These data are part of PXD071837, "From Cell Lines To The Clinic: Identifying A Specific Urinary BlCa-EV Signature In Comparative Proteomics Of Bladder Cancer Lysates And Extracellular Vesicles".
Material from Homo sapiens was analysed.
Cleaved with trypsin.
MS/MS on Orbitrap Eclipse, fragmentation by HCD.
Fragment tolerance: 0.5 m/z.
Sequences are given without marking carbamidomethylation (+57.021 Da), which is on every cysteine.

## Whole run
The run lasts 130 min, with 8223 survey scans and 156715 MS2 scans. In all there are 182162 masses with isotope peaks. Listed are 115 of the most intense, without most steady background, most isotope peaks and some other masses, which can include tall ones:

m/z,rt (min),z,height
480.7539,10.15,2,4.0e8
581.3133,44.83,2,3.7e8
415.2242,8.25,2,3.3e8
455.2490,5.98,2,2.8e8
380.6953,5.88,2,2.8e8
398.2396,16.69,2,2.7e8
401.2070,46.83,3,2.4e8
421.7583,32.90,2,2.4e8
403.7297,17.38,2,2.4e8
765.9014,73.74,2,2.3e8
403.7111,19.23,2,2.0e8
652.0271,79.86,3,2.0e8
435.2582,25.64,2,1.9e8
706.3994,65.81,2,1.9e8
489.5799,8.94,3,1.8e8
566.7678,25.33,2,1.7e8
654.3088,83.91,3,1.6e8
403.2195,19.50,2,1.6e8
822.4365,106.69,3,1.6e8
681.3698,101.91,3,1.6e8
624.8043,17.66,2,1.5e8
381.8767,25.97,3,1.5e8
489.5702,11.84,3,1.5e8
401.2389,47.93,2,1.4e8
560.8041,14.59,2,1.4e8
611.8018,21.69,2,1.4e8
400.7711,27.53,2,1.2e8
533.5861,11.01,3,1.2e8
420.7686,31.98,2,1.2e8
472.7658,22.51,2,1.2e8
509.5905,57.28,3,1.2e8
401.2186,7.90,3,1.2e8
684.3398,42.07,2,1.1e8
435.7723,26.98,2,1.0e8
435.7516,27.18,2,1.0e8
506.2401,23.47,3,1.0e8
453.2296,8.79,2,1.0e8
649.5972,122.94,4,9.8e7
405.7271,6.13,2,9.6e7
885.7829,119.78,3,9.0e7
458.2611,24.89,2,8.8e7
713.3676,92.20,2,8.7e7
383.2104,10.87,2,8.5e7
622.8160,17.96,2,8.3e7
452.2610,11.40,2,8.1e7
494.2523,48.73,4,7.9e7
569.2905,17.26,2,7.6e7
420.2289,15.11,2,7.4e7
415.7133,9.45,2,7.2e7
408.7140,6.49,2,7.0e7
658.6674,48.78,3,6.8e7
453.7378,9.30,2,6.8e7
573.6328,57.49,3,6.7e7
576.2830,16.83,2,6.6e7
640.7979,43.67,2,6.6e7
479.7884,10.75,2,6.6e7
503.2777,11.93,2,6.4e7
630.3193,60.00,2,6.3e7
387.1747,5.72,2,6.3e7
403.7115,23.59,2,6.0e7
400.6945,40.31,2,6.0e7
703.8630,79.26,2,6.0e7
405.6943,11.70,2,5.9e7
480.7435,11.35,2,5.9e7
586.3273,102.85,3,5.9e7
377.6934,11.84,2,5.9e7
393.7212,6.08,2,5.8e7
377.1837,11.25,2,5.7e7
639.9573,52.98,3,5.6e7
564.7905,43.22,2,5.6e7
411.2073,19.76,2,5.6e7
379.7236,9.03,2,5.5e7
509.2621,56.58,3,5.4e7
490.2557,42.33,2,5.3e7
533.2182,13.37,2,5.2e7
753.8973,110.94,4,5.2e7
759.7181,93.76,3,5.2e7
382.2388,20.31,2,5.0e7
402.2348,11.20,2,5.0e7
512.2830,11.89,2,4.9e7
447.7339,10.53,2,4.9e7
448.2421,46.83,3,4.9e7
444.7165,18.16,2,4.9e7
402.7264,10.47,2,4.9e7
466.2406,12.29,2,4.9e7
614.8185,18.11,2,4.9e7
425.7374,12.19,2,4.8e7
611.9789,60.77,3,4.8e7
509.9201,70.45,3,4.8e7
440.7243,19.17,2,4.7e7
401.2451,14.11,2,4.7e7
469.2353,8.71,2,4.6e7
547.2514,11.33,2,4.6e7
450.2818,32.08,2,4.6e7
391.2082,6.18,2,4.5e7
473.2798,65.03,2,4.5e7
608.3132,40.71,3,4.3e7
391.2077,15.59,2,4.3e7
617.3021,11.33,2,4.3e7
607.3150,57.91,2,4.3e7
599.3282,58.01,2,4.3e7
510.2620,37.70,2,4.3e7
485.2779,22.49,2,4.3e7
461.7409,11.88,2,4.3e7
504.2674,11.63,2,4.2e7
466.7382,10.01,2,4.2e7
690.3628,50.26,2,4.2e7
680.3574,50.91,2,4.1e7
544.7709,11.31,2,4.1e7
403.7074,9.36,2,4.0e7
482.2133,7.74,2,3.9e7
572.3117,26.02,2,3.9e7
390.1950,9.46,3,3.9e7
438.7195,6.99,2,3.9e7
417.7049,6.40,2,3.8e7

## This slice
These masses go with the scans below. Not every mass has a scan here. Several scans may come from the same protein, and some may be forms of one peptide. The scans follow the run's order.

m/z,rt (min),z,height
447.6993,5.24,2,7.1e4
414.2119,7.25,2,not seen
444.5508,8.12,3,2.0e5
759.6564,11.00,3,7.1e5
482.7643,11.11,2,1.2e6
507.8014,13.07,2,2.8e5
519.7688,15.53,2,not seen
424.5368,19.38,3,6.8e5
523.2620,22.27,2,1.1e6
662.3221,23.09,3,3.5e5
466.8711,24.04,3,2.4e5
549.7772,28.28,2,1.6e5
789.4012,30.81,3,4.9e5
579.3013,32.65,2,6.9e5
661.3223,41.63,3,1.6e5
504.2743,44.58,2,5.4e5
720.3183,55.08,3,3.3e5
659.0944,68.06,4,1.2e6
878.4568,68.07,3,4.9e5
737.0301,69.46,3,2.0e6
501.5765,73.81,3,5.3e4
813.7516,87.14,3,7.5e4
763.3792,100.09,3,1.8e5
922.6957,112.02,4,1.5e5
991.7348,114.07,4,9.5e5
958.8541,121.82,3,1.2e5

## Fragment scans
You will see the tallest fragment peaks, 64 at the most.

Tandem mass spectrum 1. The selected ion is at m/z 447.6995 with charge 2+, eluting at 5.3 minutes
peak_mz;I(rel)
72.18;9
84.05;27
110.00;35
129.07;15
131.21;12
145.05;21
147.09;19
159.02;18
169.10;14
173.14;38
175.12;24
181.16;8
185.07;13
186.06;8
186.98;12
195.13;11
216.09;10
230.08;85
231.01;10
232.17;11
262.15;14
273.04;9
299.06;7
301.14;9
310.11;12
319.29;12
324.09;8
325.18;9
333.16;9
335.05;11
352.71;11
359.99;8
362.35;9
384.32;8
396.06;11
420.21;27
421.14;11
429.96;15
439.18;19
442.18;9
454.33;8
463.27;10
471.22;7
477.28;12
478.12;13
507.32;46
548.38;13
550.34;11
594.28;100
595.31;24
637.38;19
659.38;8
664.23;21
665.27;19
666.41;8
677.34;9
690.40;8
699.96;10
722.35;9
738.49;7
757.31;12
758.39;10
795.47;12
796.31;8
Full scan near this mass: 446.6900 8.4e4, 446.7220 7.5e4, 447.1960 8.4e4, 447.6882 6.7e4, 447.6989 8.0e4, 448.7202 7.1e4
Annotation: 175.12 y1; 262.15 y2; 319.29 y3; 420.21 y4; 507.32 y5; 594.28 y6; 333.16 y7++; 722.35 y8; 173.14 b2; 230.08 b3; 301.14 b4; 324.09 y7-H2O++; 145.05 a2; 273.04 a4; 421.14 y4 13C; 595.31 y6 13C
Sequence: DGGASSTGSR
Conf.: 99%

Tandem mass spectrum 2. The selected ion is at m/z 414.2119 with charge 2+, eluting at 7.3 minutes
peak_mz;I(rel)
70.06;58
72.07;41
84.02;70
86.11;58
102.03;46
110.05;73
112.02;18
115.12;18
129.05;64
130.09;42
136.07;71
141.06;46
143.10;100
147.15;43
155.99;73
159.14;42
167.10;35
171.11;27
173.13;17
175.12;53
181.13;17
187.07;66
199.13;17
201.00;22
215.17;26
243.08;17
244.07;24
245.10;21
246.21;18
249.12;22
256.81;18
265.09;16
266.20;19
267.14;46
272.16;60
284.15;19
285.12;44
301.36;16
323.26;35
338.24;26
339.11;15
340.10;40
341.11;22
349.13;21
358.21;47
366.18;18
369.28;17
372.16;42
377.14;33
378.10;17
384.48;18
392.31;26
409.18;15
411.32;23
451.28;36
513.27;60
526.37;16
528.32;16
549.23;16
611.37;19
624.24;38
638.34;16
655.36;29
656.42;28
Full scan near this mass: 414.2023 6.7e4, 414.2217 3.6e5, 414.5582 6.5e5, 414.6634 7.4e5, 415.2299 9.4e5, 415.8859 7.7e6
Annotation: 175.12 y1; 409.18 y3; 215.17 b2; 187.07 a2; 244.07 a3; 272.16 y2 or b3; 70.06 immonium P; 110.05 immonium H
Sequence: VDGFHPR
Conf.: 35%
Competing matches: none of these [65%]

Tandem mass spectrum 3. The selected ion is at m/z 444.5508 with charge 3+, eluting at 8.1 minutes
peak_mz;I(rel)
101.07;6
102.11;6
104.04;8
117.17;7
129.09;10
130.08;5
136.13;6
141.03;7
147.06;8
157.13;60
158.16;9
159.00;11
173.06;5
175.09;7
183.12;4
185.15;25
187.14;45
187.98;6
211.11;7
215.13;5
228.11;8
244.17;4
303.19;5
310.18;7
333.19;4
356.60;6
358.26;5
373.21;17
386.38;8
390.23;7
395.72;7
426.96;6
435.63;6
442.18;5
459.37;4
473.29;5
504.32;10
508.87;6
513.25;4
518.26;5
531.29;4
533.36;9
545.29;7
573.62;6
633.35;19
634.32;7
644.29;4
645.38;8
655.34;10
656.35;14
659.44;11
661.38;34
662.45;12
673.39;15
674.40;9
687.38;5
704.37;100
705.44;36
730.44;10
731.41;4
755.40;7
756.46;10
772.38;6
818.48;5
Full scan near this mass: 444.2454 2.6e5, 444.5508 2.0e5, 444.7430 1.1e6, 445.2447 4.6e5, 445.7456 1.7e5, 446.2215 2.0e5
Annotation: 147.06 y1; 531.29 y4; 659.44 y5; 730.44 y6; 473.29 y8++; 508.87 y9++; 187.14 b2; 673.39 b7; 129.09 y1-H2O; 655.34 b7-H2O; 656.35 b7-NH3; 104.04 immonium M; 674.40 b7 13C; 731.41 y6 13C
Sequence: GEEASQAQMRPK
Conf.: 99%

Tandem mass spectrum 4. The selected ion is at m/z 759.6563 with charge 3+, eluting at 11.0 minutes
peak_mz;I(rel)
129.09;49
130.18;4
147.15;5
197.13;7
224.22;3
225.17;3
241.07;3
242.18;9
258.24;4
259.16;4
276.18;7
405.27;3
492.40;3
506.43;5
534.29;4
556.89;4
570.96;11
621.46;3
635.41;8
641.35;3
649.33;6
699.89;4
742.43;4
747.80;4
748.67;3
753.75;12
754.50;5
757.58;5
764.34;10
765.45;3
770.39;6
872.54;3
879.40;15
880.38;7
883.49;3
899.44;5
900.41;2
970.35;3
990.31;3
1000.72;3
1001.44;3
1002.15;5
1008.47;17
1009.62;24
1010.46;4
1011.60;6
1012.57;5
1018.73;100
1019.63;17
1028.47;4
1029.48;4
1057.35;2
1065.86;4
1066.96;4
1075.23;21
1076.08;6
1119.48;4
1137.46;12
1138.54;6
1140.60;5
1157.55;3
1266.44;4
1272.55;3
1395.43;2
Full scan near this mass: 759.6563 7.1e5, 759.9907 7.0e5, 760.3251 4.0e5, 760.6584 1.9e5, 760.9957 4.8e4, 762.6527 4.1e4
Annotation: 147.15 y1; 276.18 y2; 405.27 y3; 534.29 y4; 649.33 y5; 764.34 y6; 879.40 y7; 1008.47 y8; 1137.46 y9; 1266.44 y10; 1018.73 y16++; 1075.23 y17++; 242.18 b2; 1011.60 b8; 506.43 b8++; 1140.60 b9; 570.96 b9++; 635.41 b10++; 699.89 b11++; 757.58 b12++; 872.54 b14++; 1001.44 b16++; 129.09 y1-H2O; 258.24 y2-H2O; 990.31 y8-H2O; 1119.48 y9-H2O; 1009.62 y16-H2O++; 224.22 b2-H2O; 225.17 b2-NH3; 765.45 y6 13C; 880.38 y7 13C; 1138.54 y9 13C
Sequence: KLPREEEEEEEDDDEEEK
Conf.: 99%

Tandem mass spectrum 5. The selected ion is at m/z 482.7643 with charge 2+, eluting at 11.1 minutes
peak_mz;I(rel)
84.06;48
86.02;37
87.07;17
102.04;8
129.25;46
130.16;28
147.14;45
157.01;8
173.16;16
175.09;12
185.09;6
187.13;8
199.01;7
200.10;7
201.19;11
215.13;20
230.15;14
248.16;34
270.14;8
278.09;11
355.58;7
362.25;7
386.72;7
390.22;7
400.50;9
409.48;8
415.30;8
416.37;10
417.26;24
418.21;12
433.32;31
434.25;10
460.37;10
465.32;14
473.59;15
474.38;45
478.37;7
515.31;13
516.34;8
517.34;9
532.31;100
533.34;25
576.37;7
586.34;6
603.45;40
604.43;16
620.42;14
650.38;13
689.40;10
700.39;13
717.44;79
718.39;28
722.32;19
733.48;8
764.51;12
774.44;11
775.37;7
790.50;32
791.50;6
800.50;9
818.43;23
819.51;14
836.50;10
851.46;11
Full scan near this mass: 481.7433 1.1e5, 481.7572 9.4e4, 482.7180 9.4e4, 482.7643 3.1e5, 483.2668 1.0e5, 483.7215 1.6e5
Annotation: 147.14 y1; 248.16 y2; 362.25 y3; 433.32 y4; 270.14 b2; 417.26 b3; 532.31 b4; 603.45 b5; 717.44 b6; 818.43 b7; 230.15 y2-H2O; 415.30 y4-H2O; 515.31 b4-NH3; 586.34 b5-NH3; 700.39 b6-NH3; 800.50 b7-H2O; 689.40 a6; 129.25 a1 or y1-H2O; 86.02 immonium L/I; 434.25 y4 13C; 533.34 b4 13C; 604.43 b5 13C; 718.39 b6 13C; 819.51 b7 13C
Sequence: RIFDANTK
Conf.: 99%

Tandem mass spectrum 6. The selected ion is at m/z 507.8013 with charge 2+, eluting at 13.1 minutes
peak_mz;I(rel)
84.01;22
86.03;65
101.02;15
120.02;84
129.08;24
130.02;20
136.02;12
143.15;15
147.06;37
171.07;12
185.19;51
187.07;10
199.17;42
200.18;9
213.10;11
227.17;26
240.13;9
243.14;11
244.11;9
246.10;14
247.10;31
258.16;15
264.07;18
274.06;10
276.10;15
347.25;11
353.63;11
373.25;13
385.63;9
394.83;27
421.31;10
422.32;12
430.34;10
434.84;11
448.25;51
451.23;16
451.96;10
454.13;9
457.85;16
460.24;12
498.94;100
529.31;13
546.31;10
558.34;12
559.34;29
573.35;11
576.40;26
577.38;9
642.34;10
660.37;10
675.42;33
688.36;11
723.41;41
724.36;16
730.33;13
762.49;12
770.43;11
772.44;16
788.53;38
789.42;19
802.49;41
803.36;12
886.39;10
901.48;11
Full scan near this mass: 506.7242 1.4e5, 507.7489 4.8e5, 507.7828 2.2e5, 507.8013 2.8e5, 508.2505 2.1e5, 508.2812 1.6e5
Annotation: 147.06 y1; 886.39 y7; 529.31 b4; 129.08 y1-H2O; 243.14 y2-NH3; 227.17 b2-NH3; 101.02 a1; 373.25 y3 or b3; 642.34 b5 or y5; 498.94 precursor-H2O++; 86.03 immonium L/I
Sequence: QDERLLLK
Conf.: 75%
Competing matches: ILKNEVNGK [10%]
Different peptides fit this precursor.

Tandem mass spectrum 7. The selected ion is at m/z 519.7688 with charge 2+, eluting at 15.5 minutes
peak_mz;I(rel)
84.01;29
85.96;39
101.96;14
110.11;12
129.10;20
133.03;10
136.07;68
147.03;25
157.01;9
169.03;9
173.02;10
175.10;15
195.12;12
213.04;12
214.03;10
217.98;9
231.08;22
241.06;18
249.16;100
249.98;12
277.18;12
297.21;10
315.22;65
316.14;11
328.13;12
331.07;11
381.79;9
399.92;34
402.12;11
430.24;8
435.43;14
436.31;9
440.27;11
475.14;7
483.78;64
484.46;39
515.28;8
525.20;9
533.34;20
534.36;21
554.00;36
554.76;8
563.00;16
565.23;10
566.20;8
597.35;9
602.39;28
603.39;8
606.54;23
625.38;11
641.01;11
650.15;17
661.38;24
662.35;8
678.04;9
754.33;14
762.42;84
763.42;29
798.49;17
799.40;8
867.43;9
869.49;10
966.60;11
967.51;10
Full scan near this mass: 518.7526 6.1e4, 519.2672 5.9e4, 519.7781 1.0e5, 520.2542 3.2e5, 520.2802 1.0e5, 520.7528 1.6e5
Annotation: 147.03 y1; 217.98 y2; 315.22 y3; 515.28 y5; 602.39 y6; 762.42 y7; 381.79 y7++; 277.18 b2; 625.38 b5; 129.10 y1-H2O; 297.21 y3-H2O; 249.16 a2; 85.96 immonium L/I; 603.39 y6 13C; 763.42 y7 13C
Sequence: YICSTVPAK
Conf.: 99%

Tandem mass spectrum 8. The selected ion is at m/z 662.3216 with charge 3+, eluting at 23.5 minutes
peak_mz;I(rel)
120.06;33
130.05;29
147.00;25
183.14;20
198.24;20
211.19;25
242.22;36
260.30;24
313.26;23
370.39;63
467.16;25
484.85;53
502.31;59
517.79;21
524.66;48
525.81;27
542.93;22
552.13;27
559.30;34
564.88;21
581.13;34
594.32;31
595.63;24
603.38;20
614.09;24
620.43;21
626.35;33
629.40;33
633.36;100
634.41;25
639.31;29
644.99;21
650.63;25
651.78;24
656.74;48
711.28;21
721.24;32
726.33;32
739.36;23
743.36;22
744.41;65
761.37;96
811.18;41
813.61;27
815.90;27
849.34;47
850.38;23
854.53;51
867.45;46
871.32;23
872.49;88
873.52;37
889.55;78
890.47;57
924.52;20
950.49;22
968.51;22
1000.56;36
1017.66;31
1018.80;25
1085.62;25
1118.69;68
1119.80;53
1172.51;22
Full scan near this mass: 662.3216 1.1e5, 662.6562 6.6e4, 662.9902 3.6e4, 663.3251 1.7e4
Annotation: 147.00 y1; 260.30 y2; 502.31 y4; 633.36 y5; 761.37 y6; 889.55 y7; 1017.66 y8; 1118.69 y9; 313.26 b4; 467.16 b6; 581.13 b8; 739.36 b10; 370.39 b10++; 867.45 b11; 968.51 b12; 484.85 b12++; 130.05 y1-NH3; 242.22 y2-H2O; 743.36 y6-H2O; 620.43 b9-H2O; 950.49 b12-H2O; 854.53 b18-H2O++; 656.74 precursor-H2O+++; 634.41 y5 13C; 890.47 y7 13C; 1018.80 y8 13C; 1119.80 y9 13C
Sequence: PTGGPGGGGTQTQQQMNQLK
Conf.: 99%

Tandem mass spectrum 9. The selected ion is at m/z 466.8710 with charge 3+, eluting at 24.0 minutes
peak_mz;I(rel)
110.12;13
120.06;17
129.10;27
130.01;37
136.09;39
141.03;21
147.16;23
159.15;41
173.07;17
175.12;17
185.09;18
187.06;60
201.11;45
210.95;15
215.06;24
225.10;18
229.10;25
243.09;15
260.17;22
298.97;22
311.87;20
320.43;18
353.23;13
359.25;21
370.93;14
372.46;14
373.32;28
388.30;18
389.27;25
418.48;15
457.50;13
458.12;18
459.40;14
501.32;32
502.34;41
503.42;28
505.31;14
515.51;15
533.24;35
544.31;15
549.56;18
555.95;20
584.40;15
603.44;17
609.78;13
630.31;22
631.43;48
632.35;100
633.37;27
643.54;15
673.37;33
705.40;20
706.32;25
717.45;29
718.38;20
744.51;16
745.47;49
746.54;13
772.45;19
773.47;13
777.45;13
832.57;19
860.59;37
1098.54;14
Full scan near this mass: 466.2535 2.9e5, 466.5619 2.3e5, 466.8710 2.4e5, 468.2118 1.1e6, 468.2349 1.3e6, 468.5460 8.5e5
Annotation: 187.06 b2; 777.45 b10; 389.27 b10++; 159.15 a2; 120.06 immonium F
Sequence: EGGAGGGFGSPMDIF
Conf.: 35%
Competing matches: none of these [65%]

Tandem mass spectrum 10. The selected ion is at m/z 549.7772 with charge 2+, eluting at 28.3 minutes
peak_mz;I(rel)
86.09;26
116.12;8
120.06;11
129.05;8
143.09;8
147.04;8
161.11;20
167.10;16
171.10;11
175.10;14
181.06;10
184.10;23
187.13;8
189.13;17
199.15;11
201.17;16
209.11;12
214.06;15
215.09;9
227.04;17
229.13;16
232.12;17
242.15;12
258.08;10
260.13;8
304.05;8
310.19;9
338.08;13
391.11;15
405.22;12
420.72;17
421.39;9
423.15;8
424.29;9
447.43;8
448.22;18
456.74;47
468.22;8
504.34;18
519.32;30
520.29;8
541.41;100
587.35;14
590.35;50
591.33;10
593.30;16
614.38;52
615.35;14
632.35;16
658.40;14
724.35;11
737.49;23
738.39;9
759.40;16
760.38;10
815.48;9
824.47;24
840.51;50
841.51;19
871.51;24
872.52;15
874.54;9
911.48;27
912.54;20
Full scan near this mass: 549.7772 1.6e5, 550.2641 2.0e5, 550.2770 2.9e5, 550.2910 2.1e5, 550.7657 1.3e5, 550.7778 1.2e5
Annotation: 147.04 y1; 310.19 y2; 424.29 y3; 587.35 y4; 658.40 y5; 759.40 y6; 227.04 b2; 129.05 y1-H2O; 209.11 b2-H2O; 423.15 b4-H2O; 199.15 a2; 86.09 immonium L/I; 760.38 y6 13C
Sequence: EPLTAYNYK
Conf.: 99%

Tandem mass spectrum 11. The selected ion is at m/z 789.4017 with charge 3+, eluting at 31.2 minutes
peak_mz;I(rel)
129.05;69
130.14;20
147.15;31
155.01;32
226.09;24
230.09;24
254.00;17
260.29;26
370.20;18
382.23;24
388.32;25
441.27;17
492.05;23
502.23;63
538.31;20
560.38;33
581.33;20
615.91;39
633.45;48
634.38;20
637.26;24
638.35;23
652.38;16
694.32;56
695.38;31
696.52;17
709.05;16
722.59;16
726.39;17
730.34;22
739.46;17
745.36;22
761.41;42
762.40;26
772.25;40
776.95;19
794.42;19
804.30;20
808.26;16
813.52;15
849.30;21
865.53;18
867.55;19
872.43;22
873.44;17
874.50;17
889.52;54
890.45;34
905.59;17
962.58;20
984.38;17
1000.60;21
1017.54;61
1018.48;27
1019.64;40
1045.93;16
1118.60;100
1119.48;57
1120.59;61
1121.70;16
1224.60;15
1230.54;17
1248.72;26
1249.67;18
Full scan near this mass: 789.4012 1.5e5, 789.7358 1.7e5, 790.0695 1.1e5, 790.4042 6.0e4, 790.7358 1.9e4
Compared with scan 8, this peptide measures about 381.24 Da heavier. Shared peaks include that scan's y1, y2, y4, y5, y6, y7, y8 and y9. Moved by the same mass: scan 8's b4 to 694.32 (b8 here), b8 to 962.58 (b12 here), b10 to 1120.59 (b14 here), b11 to 1248.72 (b15 here).
Annotation: 147.15 y1; 260.29 y2; 388.32 y3; 502.23 y4; 633.45 y5; 761.41 y6; 889.52 y7; 1017.54 y8; 1118.60 y9; 865.53 y17++; 155.01 b2; 254.00 b3; 382.23 b4; 637.26 b7; 694.32 b8; 905.59 b11; 962.58 b12; 1019.64 b13; 1120.59 b14; 1248.72 b15; 739.46 b17++; 867.55 b19++; 129.05 y1-H2O; 370.20 y3-H2O; 872.43 y7-NH3; 1000.60 y8-NH3; 722.59 y13-H2O++; 615.91 b15-H2O++; 794.42 b18-H2O++; 226.09 a3; 634.38 y5 13C; 695.38 b8 13C; 762.40 y6 13C; 890.45 y7 13C; 1018.48 y8 13C; 1119.48 y9 13C; 1121.70 b14 13C; 1249.67 b15 13C
Sequence: GPVKPTGGPGGGGTQTQQQMNQLK
Conf.: 99%

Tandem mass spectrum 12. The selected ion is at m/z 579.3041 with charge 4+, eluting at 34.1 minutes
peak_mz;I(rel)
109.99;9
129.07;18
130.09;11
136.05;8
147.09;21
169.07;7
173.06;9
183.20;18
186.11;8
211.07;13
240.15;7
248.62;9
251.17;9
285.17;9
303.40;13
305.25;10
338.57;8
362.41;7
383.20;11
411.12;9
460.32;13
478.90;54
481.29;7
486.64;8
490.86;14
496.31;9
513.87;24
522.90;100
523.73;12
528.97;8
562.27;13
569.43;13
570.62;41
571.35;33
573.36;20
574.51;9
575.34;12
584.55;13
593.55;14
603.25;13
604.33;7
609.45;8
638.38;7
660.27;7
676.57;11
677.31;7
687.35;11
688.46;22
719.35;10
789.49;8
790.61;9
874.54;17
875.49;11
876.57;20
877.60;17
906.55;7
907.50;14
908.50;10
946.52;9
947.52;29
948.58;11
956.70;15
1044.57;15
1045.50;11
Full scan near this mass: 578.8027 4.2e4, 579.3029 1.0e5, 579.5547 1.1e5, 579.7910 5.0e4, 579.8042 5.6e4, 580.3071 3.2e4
Annotation: 147.09 y1; 186.11 b3++; 478.90 b8++; 240.15 b2-NH3; 129.07 y1-H2O or b2++
Sequence: QQNENVSRAVCALLNSGGGVIK
Conf.: 60%
Competing matches: none of these [40%]

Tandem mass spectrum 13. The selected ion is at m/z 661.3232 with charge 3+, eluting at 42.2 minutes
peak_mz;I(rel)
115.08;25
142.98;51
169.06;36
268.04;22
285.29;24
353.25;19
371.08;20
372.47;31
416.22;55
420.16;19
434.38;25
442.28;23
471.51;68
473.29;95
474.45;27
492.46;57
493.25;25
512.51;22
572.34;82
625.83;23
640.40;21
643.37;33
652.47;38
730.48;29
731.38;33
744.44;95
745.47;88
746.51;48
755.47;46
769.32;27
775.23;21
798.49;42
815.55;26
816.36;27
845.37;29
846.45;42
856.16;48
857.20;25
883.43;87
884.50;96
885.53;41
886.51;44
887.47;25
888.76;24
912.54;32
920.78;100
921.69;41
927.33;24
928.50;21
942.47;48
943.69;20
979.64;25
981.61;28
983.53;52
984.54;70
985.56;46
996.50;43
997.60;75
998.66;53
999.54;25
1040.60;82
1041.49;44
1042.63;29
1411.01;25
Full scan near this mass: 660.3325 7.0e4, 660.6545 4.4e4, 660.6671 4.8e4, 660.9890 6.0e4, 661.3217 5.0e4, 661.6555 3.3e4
Annotation: 416.22 y4; 473.29 y5; 572.34 y6; 643.37 y7; 730.48 y8; 845.37 y9; 942.47 y10; 471.51 y10++; 856.16 y17++; 920.78 y18++; 142.98 b2; 927.33 b9; 1040.60 b10; 115.08 a2; 798.49 y16++ or b8; 474.45 y5 13C; 1041.49 b10 13C
Sequence: AAEDSARPELPDSAVGPGSR
Conf.: 99%

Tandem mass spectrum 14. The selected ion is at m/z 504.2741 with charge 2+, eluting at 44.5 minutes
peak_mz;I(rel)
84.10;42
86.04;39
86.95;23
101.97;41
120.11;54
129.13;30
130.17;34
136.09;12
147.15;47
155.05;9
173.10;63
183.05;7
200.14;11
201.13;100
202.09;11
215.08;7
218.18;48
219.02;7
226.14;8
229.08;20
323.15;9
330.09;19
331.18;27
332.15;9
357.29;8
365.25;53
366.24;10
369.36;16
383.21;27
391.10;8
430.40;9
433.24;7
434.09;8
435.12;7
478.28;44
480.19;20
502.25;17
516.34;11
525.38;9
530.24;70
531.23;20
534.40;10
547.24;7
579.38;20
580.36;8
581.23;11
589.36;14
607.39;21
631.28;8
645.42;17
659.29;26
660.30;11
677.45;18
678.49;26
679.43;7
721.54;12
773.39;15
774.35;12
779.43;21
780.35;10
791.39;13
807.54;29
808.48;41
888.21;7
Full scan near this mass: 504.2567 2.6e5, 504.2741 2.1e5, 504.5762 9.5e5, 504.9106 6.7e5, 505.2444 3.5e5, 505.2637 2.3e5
Annotation: 147.15 y1; 218.18 y2; 331.18 y3; 478.28 y4; 678.49 y6; 779.43 y7; 229.08 b2; 330.09 b3; 530.24 b5; 677.45 b6; 129.13 y1-H2O; 200.14 y2-H2O; 659.29 b6-H2O; 201.13 a2; 502.25 a5; 86.04 immonium L/I; 120.11 immonium F; 531.23 b5 13C; 660.30 b6-H2O 13C; 679.43 y6 13C; 780.35 y7 13C
Sequence: DLTEAFLAK
Conf.: 98%

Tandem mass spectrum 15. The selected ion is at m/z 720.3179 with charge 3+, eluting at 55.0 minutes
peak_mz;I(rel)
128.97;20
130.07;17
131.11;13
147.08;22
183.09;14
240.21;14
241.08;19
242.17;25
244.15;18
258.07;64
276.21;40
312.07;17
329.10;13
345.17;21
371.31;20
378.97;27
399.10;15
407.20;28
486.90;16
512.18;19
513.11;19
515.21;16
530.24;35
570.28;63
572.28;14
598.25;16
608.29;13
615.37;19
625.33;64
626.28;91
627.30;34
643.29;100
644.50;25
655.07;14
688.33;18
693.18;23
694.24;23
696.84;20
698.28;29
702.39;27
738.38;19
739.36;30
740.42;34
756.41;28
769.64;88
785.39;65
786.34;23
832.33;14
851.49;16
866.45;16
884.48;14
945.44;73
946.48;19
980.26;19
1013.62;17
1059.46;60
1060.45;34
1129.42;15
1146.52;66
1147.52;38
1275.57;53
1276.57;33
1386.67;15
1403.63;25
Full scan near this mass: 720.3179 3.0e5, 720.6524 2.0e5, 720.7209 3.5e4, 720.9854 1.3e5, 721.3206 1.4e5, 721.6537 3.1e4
Annotation: 147.08 y1; 276.21 y2; 407.20 y3; 570.28 y4; 698.28 y5; 785.39 y6; 945.44 y7; 1059.46 y8; 1146.52 y9; 1275.57 y10; 1403.63 y11; 702.39 y11++; 258.07 b2; 329.10 b3; 530.24 b5; 643.29 b6; 756.41 b7; 884.48 b8; 1013.62 b9; 1129.42 y9-NH3; 240.21 b2-H2O; 241.08 b2-NH3; 312.07 b3-NH3; 399.10 b4-NH3; 512.18 b5-H2O; 625.33 b6-H2O; 626.28 b6-NH3; 738.38 b7-H2O; 739.36 b7-NH3; 866.45 b8-H2O; 615.37 a6; 627.30 b6-NH3 13C; 786.34 y6 13C; 946.48 y7 13C; 1060.45 y8 13C; 1147.52 y9 13C; 1276.57 y10 13C
Sequence: QEASNLLQESNCSQYMEK
Conf.: 99%

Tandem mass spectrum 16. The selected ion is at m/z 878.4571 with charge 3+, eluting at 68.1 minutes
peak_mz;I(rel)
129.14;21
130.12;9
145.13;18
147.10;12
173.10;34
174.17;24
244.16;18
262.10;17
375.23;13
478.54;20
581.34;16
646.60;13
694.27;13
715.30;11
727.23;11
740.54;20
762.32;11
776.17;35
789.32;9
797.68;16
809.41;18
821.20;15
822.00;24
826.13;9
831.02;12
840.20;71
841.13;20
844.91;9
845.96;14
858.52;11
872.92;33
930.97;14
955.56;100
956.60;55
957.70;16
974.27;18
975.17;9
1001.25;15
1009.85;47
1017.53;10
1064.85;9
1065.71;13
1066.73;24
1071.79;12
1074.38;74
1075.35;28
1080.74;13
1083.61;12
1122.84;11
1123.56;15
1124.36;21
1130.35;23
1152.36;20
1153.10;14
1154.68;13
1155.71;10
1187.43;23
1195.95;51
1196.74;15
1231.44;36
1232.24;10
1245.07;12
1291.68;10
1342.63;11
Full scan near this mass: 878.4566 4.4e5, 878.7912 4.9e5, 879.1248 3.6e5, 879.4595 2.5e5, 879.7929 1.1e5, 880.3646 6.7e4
Annotation: 147.10 y1; 244.16 y4++; 955.56 y8; 478.54 y8++; 776.17 y14++; 1017.53 y18++; 821.20 b8; 840.20 b16++; 1009.85 b19++; 1074.38 b20++; 831.02 b16-H2O++; 129.14 b2 or y1-H2O; 1123.56 b21++ or y10-NH3; 956.60 y8 13C
Sequence: GACPKSYGFNAARLANLPEEVIQK
Conf.: 85%
Competing matches: none of these [15%]

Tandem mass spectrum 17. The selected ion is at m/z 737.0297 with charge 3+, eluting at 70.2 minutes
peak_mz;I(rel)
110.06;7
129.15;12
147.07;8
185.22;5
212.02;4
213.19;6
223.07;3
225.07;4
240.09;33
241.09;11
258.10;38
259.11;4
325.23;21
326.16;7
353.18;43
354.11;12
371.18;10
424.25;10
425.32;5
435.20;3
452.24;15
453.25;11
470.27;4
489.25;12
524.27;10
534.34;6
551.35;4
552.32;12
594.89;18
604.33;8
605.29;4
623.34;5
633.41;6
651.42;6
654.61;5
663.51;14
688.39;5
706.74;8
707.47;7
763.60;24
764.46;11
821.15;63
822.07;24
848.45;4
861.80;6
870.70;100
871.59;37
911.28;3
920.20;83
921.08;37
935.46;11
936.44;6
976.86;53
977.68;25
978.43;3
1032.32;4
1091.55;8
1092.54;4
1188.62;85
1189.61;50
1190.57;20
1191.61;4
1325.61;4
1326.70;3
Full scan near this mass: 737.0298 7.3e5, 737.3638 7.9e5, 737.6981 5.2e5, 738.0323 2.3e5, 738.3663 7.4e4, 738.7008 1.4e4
Annotation: 489.25 y4; 604.33 y5; 848.45 y7; 935.46 y8; 1091.55 y10; 1188.62 y11; 594.89 y11++; 1325.61 y12; 663.51 y12++; 706.74 y13++; 763.60 y14++; 821.15 y15++; 870.70 y16++; 920.20 y17++; 976.86 y18++; 651.42 y18+++; 258.10 b2; 371.18 b3; 470.27 b4; 240.09 b2-H2O; 353.18 b3-H2O; 452.24 b4-H2O; 552.32 b5-NH3; 110.06 immonium H; 354.11 b3-H2O 13C; 605.29 y5 13C; 936.44 y8 13C; 1092.54 y10 13C; 1189.61 y11 13C; 1326.70 y12 13C
Sequence: EQIVVDLSHPGVSEDDQVSR
Conf.: 99%

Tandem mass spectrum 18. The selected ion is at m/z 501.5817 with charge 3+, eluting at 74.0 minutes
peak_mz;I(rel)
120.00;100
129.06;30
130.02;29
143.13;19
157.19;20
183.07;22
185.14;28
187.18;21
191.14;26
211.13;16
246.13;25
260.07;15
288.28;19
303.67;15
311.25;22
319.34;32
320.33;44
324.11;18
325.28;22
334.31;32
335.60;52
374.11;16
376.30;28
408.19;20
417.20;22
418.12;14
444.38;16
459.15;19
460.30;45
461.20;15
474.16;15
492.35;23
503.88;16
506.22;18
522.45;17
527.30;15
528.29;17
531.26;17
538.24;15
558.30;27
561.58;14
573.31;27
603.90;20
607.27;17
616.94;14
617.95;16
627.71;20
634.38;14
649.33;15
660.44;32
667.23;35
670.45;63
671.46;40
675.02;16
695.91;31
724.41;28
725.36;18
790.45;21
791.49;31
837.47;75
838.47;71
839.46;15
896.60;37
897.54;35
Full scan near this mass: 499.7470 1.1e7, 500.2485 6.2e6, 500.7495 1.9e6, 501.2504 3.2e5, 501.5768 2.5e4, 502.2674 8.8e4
Annotation: 374.11 y3; 724.41 b7; 492.35 b10++; 129.06 y1-H2O; 185.14 b2-H2O
Sequence: MATTATM[Oxidation]ATSGSARK picked at isotope +2
Conf.: 35%
Competing matches: M[Oxidation]ATTATMATSGSARK picked at isotope +2 [5%]; none of these [60%]
Localization is not certain.

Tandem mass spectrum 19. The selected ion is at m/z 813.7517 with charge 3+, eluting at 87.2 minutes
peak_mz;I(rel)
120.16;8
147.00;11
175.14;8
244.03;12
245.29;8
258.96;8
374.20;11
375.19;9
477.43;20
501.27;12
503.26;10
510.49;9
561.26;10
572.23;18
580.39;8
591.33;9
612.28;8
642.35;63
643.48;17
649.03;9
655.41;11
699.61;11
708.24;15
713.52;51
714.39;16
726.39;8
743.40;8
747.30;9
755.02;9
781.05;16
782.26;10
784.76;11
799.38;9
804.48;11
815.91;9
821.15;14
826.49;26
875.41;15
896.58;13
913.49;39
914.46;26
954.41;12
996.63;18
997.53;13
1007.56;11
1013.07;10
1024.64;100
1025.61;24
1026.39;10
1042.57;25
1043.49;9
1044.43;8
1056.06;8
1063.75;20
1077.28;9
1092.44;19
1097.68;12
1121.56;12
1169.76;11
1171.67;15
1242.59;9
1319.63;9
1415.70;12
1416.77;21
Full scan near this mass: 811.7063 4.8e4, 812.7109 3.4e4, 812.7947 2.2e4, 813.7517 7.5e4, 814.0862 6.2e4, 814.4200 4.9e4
Annotation: 175.14 y1; 642.35 y5; 713.52 y6; 826.49 y7; 913.49 y8; 1042.57 y9; 1171.67 y10; 1415.70 y12; 896.58 b8; 477.43 b9++; 1024.64 b10; 1121.56 b11; 561.26 b11++; 1007.56 b10-NH3; 755.02 b14-H2O++; 699.61 b13++ or y12-H2O++; 120.16 immonium F; 643.48 y5 13C; 714.39 y6 13C; 914.46 y8 13C; 1025.61 b10 13C; 1043.49 y9 13C
Sequence: RQQQLAGNGAPFEESLAPLQER
Conf.: 98%

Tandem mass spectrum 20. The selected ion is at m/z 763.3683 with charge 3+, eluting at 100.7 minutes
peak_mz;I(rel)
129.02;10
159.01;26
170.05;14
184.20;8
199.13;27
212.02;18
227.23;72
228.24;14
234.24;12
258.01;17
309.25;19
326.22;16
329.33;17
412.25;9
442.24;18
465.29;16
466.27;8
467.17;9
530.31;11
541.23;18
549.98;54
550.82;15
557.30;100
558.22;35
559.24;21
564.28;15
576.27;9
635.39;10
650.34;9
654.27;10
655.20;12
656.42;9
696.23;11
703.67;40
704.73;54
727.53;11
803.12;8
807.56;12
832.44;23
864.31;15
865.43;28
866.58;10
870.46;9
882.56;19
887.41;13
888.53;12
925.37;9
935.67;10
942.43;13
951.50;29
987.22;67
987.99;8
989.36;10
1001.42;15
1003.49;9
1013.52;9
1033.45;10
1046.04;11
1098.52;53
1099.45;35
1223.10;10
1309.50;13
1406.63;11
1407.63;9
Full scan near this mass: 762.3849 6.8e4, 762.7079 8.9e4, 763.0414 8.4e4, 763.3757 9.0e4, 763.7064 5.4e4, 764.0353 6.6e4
Annotation: 234.24 y2; 465.29 y4; 564.28 y5; 727.53 y6; 887.41 y7; 1001.42 y8; 1098.52 y9; 549.98 y9++; 1309.50 y11; 655.20 y11++; 1406.63 y12; 703.67 y12++; 227.23 b2; 326.22 b3; 654.27 b6; 882.56 b8; 635.39 b12-H2O++; 199.13 a2; 1099.45 y9 13C; 1407.63 y12 13C
Sequence: LLVPCALDPPNPNCYVCASK
Conf.: 99%

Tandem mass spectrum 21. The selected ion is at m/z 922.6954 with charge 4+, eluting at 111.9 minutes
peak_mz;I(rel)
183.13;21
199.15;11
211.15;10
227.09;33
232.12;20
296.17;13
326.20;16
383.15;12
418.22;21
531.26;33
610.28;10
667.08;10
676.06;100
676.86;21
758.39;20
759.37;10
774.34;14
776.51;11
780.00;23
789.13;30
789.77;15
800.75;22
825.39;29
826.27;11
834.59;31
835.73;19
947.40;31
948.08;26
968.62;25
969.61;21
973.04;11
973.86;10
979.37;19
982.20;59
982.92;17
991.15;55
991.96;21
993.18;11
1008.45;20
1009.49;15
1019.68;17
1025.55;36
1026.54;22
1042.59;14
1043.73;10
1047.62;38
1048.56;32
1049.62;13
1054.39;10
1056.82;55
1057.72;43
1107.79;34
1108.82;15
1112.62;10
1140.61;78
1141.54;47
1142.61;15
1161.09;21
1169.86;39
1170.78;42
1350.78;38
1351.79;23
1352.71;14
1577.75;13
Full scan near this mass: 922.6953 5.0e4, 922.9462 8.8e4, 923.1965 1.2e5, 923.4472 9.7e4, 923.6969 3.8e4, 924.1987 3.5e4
Annotation: 232.12 y2; 418.22 y4; 531.26 y5; 758.39 y7; 968.62 y9; 1025.55 y10; 1140.61 y11; 1350.78 y13; 676.06 y13++; 789.13 y15++; 1054.39 y20++; 774.34 b6; 1008.45 b8; 834.59 b14++; 947.40 b16++; 991.15 b17++; 1056.82 b18++; 1169.86 b20++; 982.20 b17-H2O++; 1047.62 b18-H2O++; 610.28 b5-NH3 or b10++; 759.37 y7 13C; 1009.49 b8 13C; 1026.54 y10 13C; 1141.54 y11 13C; 1351.79 y13 13C
Sequence: MTEQHFPHPIQSFSPESMPEPLN[Deamidated]GPINILGEGR
Conf.: 90%
Competing matches: MTEQHFPHPIQSFSPESMPEPLNGPIN[Deamidated]ILGEGR [5%]
Localization is not certain.

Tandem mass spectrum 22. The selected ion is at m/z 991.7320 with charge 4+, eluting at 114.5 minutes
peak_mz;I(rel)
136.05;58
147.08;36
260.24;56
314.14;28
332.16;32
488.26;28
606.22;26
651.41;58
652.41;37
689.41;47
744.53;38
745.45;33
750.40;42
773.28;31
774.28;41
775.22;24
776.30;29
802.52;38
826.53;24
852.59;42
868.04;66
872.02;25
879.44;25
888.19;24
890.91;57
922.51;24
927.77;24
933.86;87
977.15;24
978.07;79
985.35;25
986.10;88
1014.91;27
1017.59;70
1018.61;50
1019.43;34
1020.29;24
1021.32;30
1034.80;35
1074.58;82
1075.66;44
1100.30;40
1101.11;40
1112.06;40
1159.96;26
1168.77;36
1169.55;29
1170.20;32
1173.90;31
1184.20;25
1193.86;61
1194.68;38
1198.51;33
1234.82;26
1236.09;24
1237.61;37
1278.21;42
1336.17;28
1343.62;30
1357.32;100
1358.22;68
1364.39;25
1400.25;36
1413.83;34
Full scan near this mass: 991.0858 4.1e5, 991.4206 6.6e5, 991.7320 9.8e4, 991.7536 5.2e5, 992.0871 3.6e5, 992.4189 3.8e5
Annotation: 147.08 y1; 332.16 y3; 488.26 y5; 651.41 y6; 750.40 y7; 1017.59 y10; 1074.58 y11; 1237.61 y12; 689.41 b6; 744.53 b13++; 314.14 y3-H2O; 136.05 immonium Y; 1018.61 y10 13C; 1075.66 y11 13C
Sequence: YMGSHIPESPLQFYVNYPNSGSVSAYGPGLVYGVANK picked at isotope +1
Conf.: 80%
Competing matches: YMGSHIPESPLQFYVN[Deamidated]YPNSGSVSAYGPGLVYGVANK [5%]; none of these [15%]

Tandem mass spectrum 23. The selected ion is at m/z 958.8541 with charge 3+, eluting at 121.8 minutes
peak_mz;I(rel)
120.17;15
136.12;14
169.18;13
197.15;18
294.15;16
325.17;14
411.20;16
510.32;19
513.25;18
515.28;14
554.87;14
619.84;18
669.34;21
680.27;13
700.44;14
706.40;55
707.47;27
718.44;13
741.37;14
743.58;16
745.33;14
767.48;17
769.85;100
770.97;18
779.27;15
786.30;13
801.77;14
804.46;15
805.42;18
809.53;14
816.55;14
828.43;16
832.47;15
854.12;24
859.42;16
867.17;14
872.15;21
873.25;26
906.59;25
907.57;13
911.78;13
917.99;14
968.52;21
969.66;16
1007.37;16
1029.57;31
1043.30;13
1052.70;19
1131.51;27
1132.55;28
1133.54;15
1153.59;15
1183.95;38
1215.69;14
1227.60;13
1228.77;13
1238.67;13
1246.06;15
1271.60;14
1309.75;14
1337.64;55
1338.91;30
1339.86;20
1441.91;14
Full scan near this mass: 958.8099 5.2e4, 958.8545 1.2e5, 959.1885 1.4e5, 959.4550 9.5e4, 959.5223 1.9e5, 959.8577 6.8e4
Annotation: 706.40 y6; 805.42 y7; 968.52 y8; 1131.51 y9; 769.85 y13++; 197.15 b2; 510.32 b5; 1337.64 b12; 669.34 b12++; 1227.60 y10-NH3; 169.18 a2; 1238.67 a11 or y21-H2O++; 120.17 immonium F; 136.12 immonium Y; 707.47 y6 13C; 969.66 y8 13C; 1228.77 y10-NH3 13C
Sequence: VPALEPFRVEQAPPVIYYVPDFISK
Conf.: 90%

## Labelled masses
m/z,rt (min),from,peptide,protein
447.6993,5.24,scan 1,DGGASSTGSR,MINPP1
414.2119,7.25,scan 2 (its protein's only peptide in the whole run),VDGFHPR (only a guess),"GREB1, if the peptide is right (rests on one peptide)"
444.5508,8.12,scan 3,GEEASQAQMRPK,DST
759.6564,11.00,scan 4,KLPREEEEEEEDDDEEEK,PPM1F
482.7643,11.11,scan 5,RIFDANTK,UGDH
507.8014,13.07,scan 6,QDERLLLK (uncertain),"ARHGEF1, if the peptide is right"
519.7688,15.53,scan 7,YICSTVPAK,DOCK9
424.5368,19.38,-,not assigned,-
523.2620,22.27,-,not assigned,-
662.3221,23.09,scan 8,PTGGPGGGGTQTQQQMNQLK,DDX6
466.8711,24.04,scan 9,EGGAGGGFGSPMDIF (only a guess),"DNAJA1, if the peptide is right"
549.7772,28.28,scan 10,EPLTAYNYK,MINPP1
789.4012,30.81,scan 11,GPVKPTGGPGGGGTQTQQQMNQLK,DDX6
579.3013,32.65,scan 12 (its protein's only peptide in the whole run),QQNENVSRAVCALLNSGGGVIK (uncertain),"SLFN12L, if the peptide is right (rests on one peptide)"
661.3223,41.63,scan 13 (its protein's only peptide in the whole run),AAEDSARPELPDSAVGPGSR,WNK4 (rests on one peptide)
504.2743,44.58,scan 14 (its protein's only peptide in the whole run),DLTEAFLAK,CYP2D7 (rests on one peptide)
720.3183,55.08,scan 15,QEASNLLQESNCSQYMEK,CUL2
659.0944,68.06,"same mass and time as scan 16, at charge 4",GACPKSYGFNAARLANLPEEVIQK,MSH6
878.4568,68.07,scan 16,GACPKSYGFNAARLANLPEEVIQK,MSH6
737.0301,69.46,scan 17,EQIVVDLSHPGVSEDDQVSR,UGDH
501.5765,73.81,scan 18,MATTATM[Oxidation]ATSGSARK picked at isotope +2 (only a guess),"EIF4A3, if the peptide is right"
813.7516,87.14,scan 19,RQQQLAGNGAPFEESLAPLQER,STAT6
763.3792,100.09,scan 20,LLVPCALDPPNPNCYVCASK,UBA2
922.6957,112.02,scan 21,MTEQHFPHPIQSFSPESMPEPLN[Deamidated]GPINILGEGR (site uncertain),PFAS
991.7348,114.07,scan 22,YMGSHIPESPLQFYVNYPNSGSVSAYGPGLVYGVANK picked at isotope +1 (modification uncertain),FLNB
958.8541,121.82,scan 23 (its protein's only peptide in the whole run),VPALEPFRVEQAPPVIYYVPDFISK,ALKBH6 (rests on one peptide)

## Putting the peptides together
- Scans 1 and 10: 2 peptides of Multiple inositol polyphosphate phosphatase 1 (MINPP1, Q9UNW1). These scans cover residues 116-125 and 388-396 of its 487 residues.
- Scans 5 and 17: 2 peptides of UDP-glucose 6-dehydrogenase (UGDH, O60701). These scans cover residues 142-149 and 374-393 of its 494 residues.
- Scans 8 and 11: 2 peptides of Probable ATP-dependent RNA helicase DDX6 (DDX6, P26196). These scans cover residues 23-46 of its 483 residues.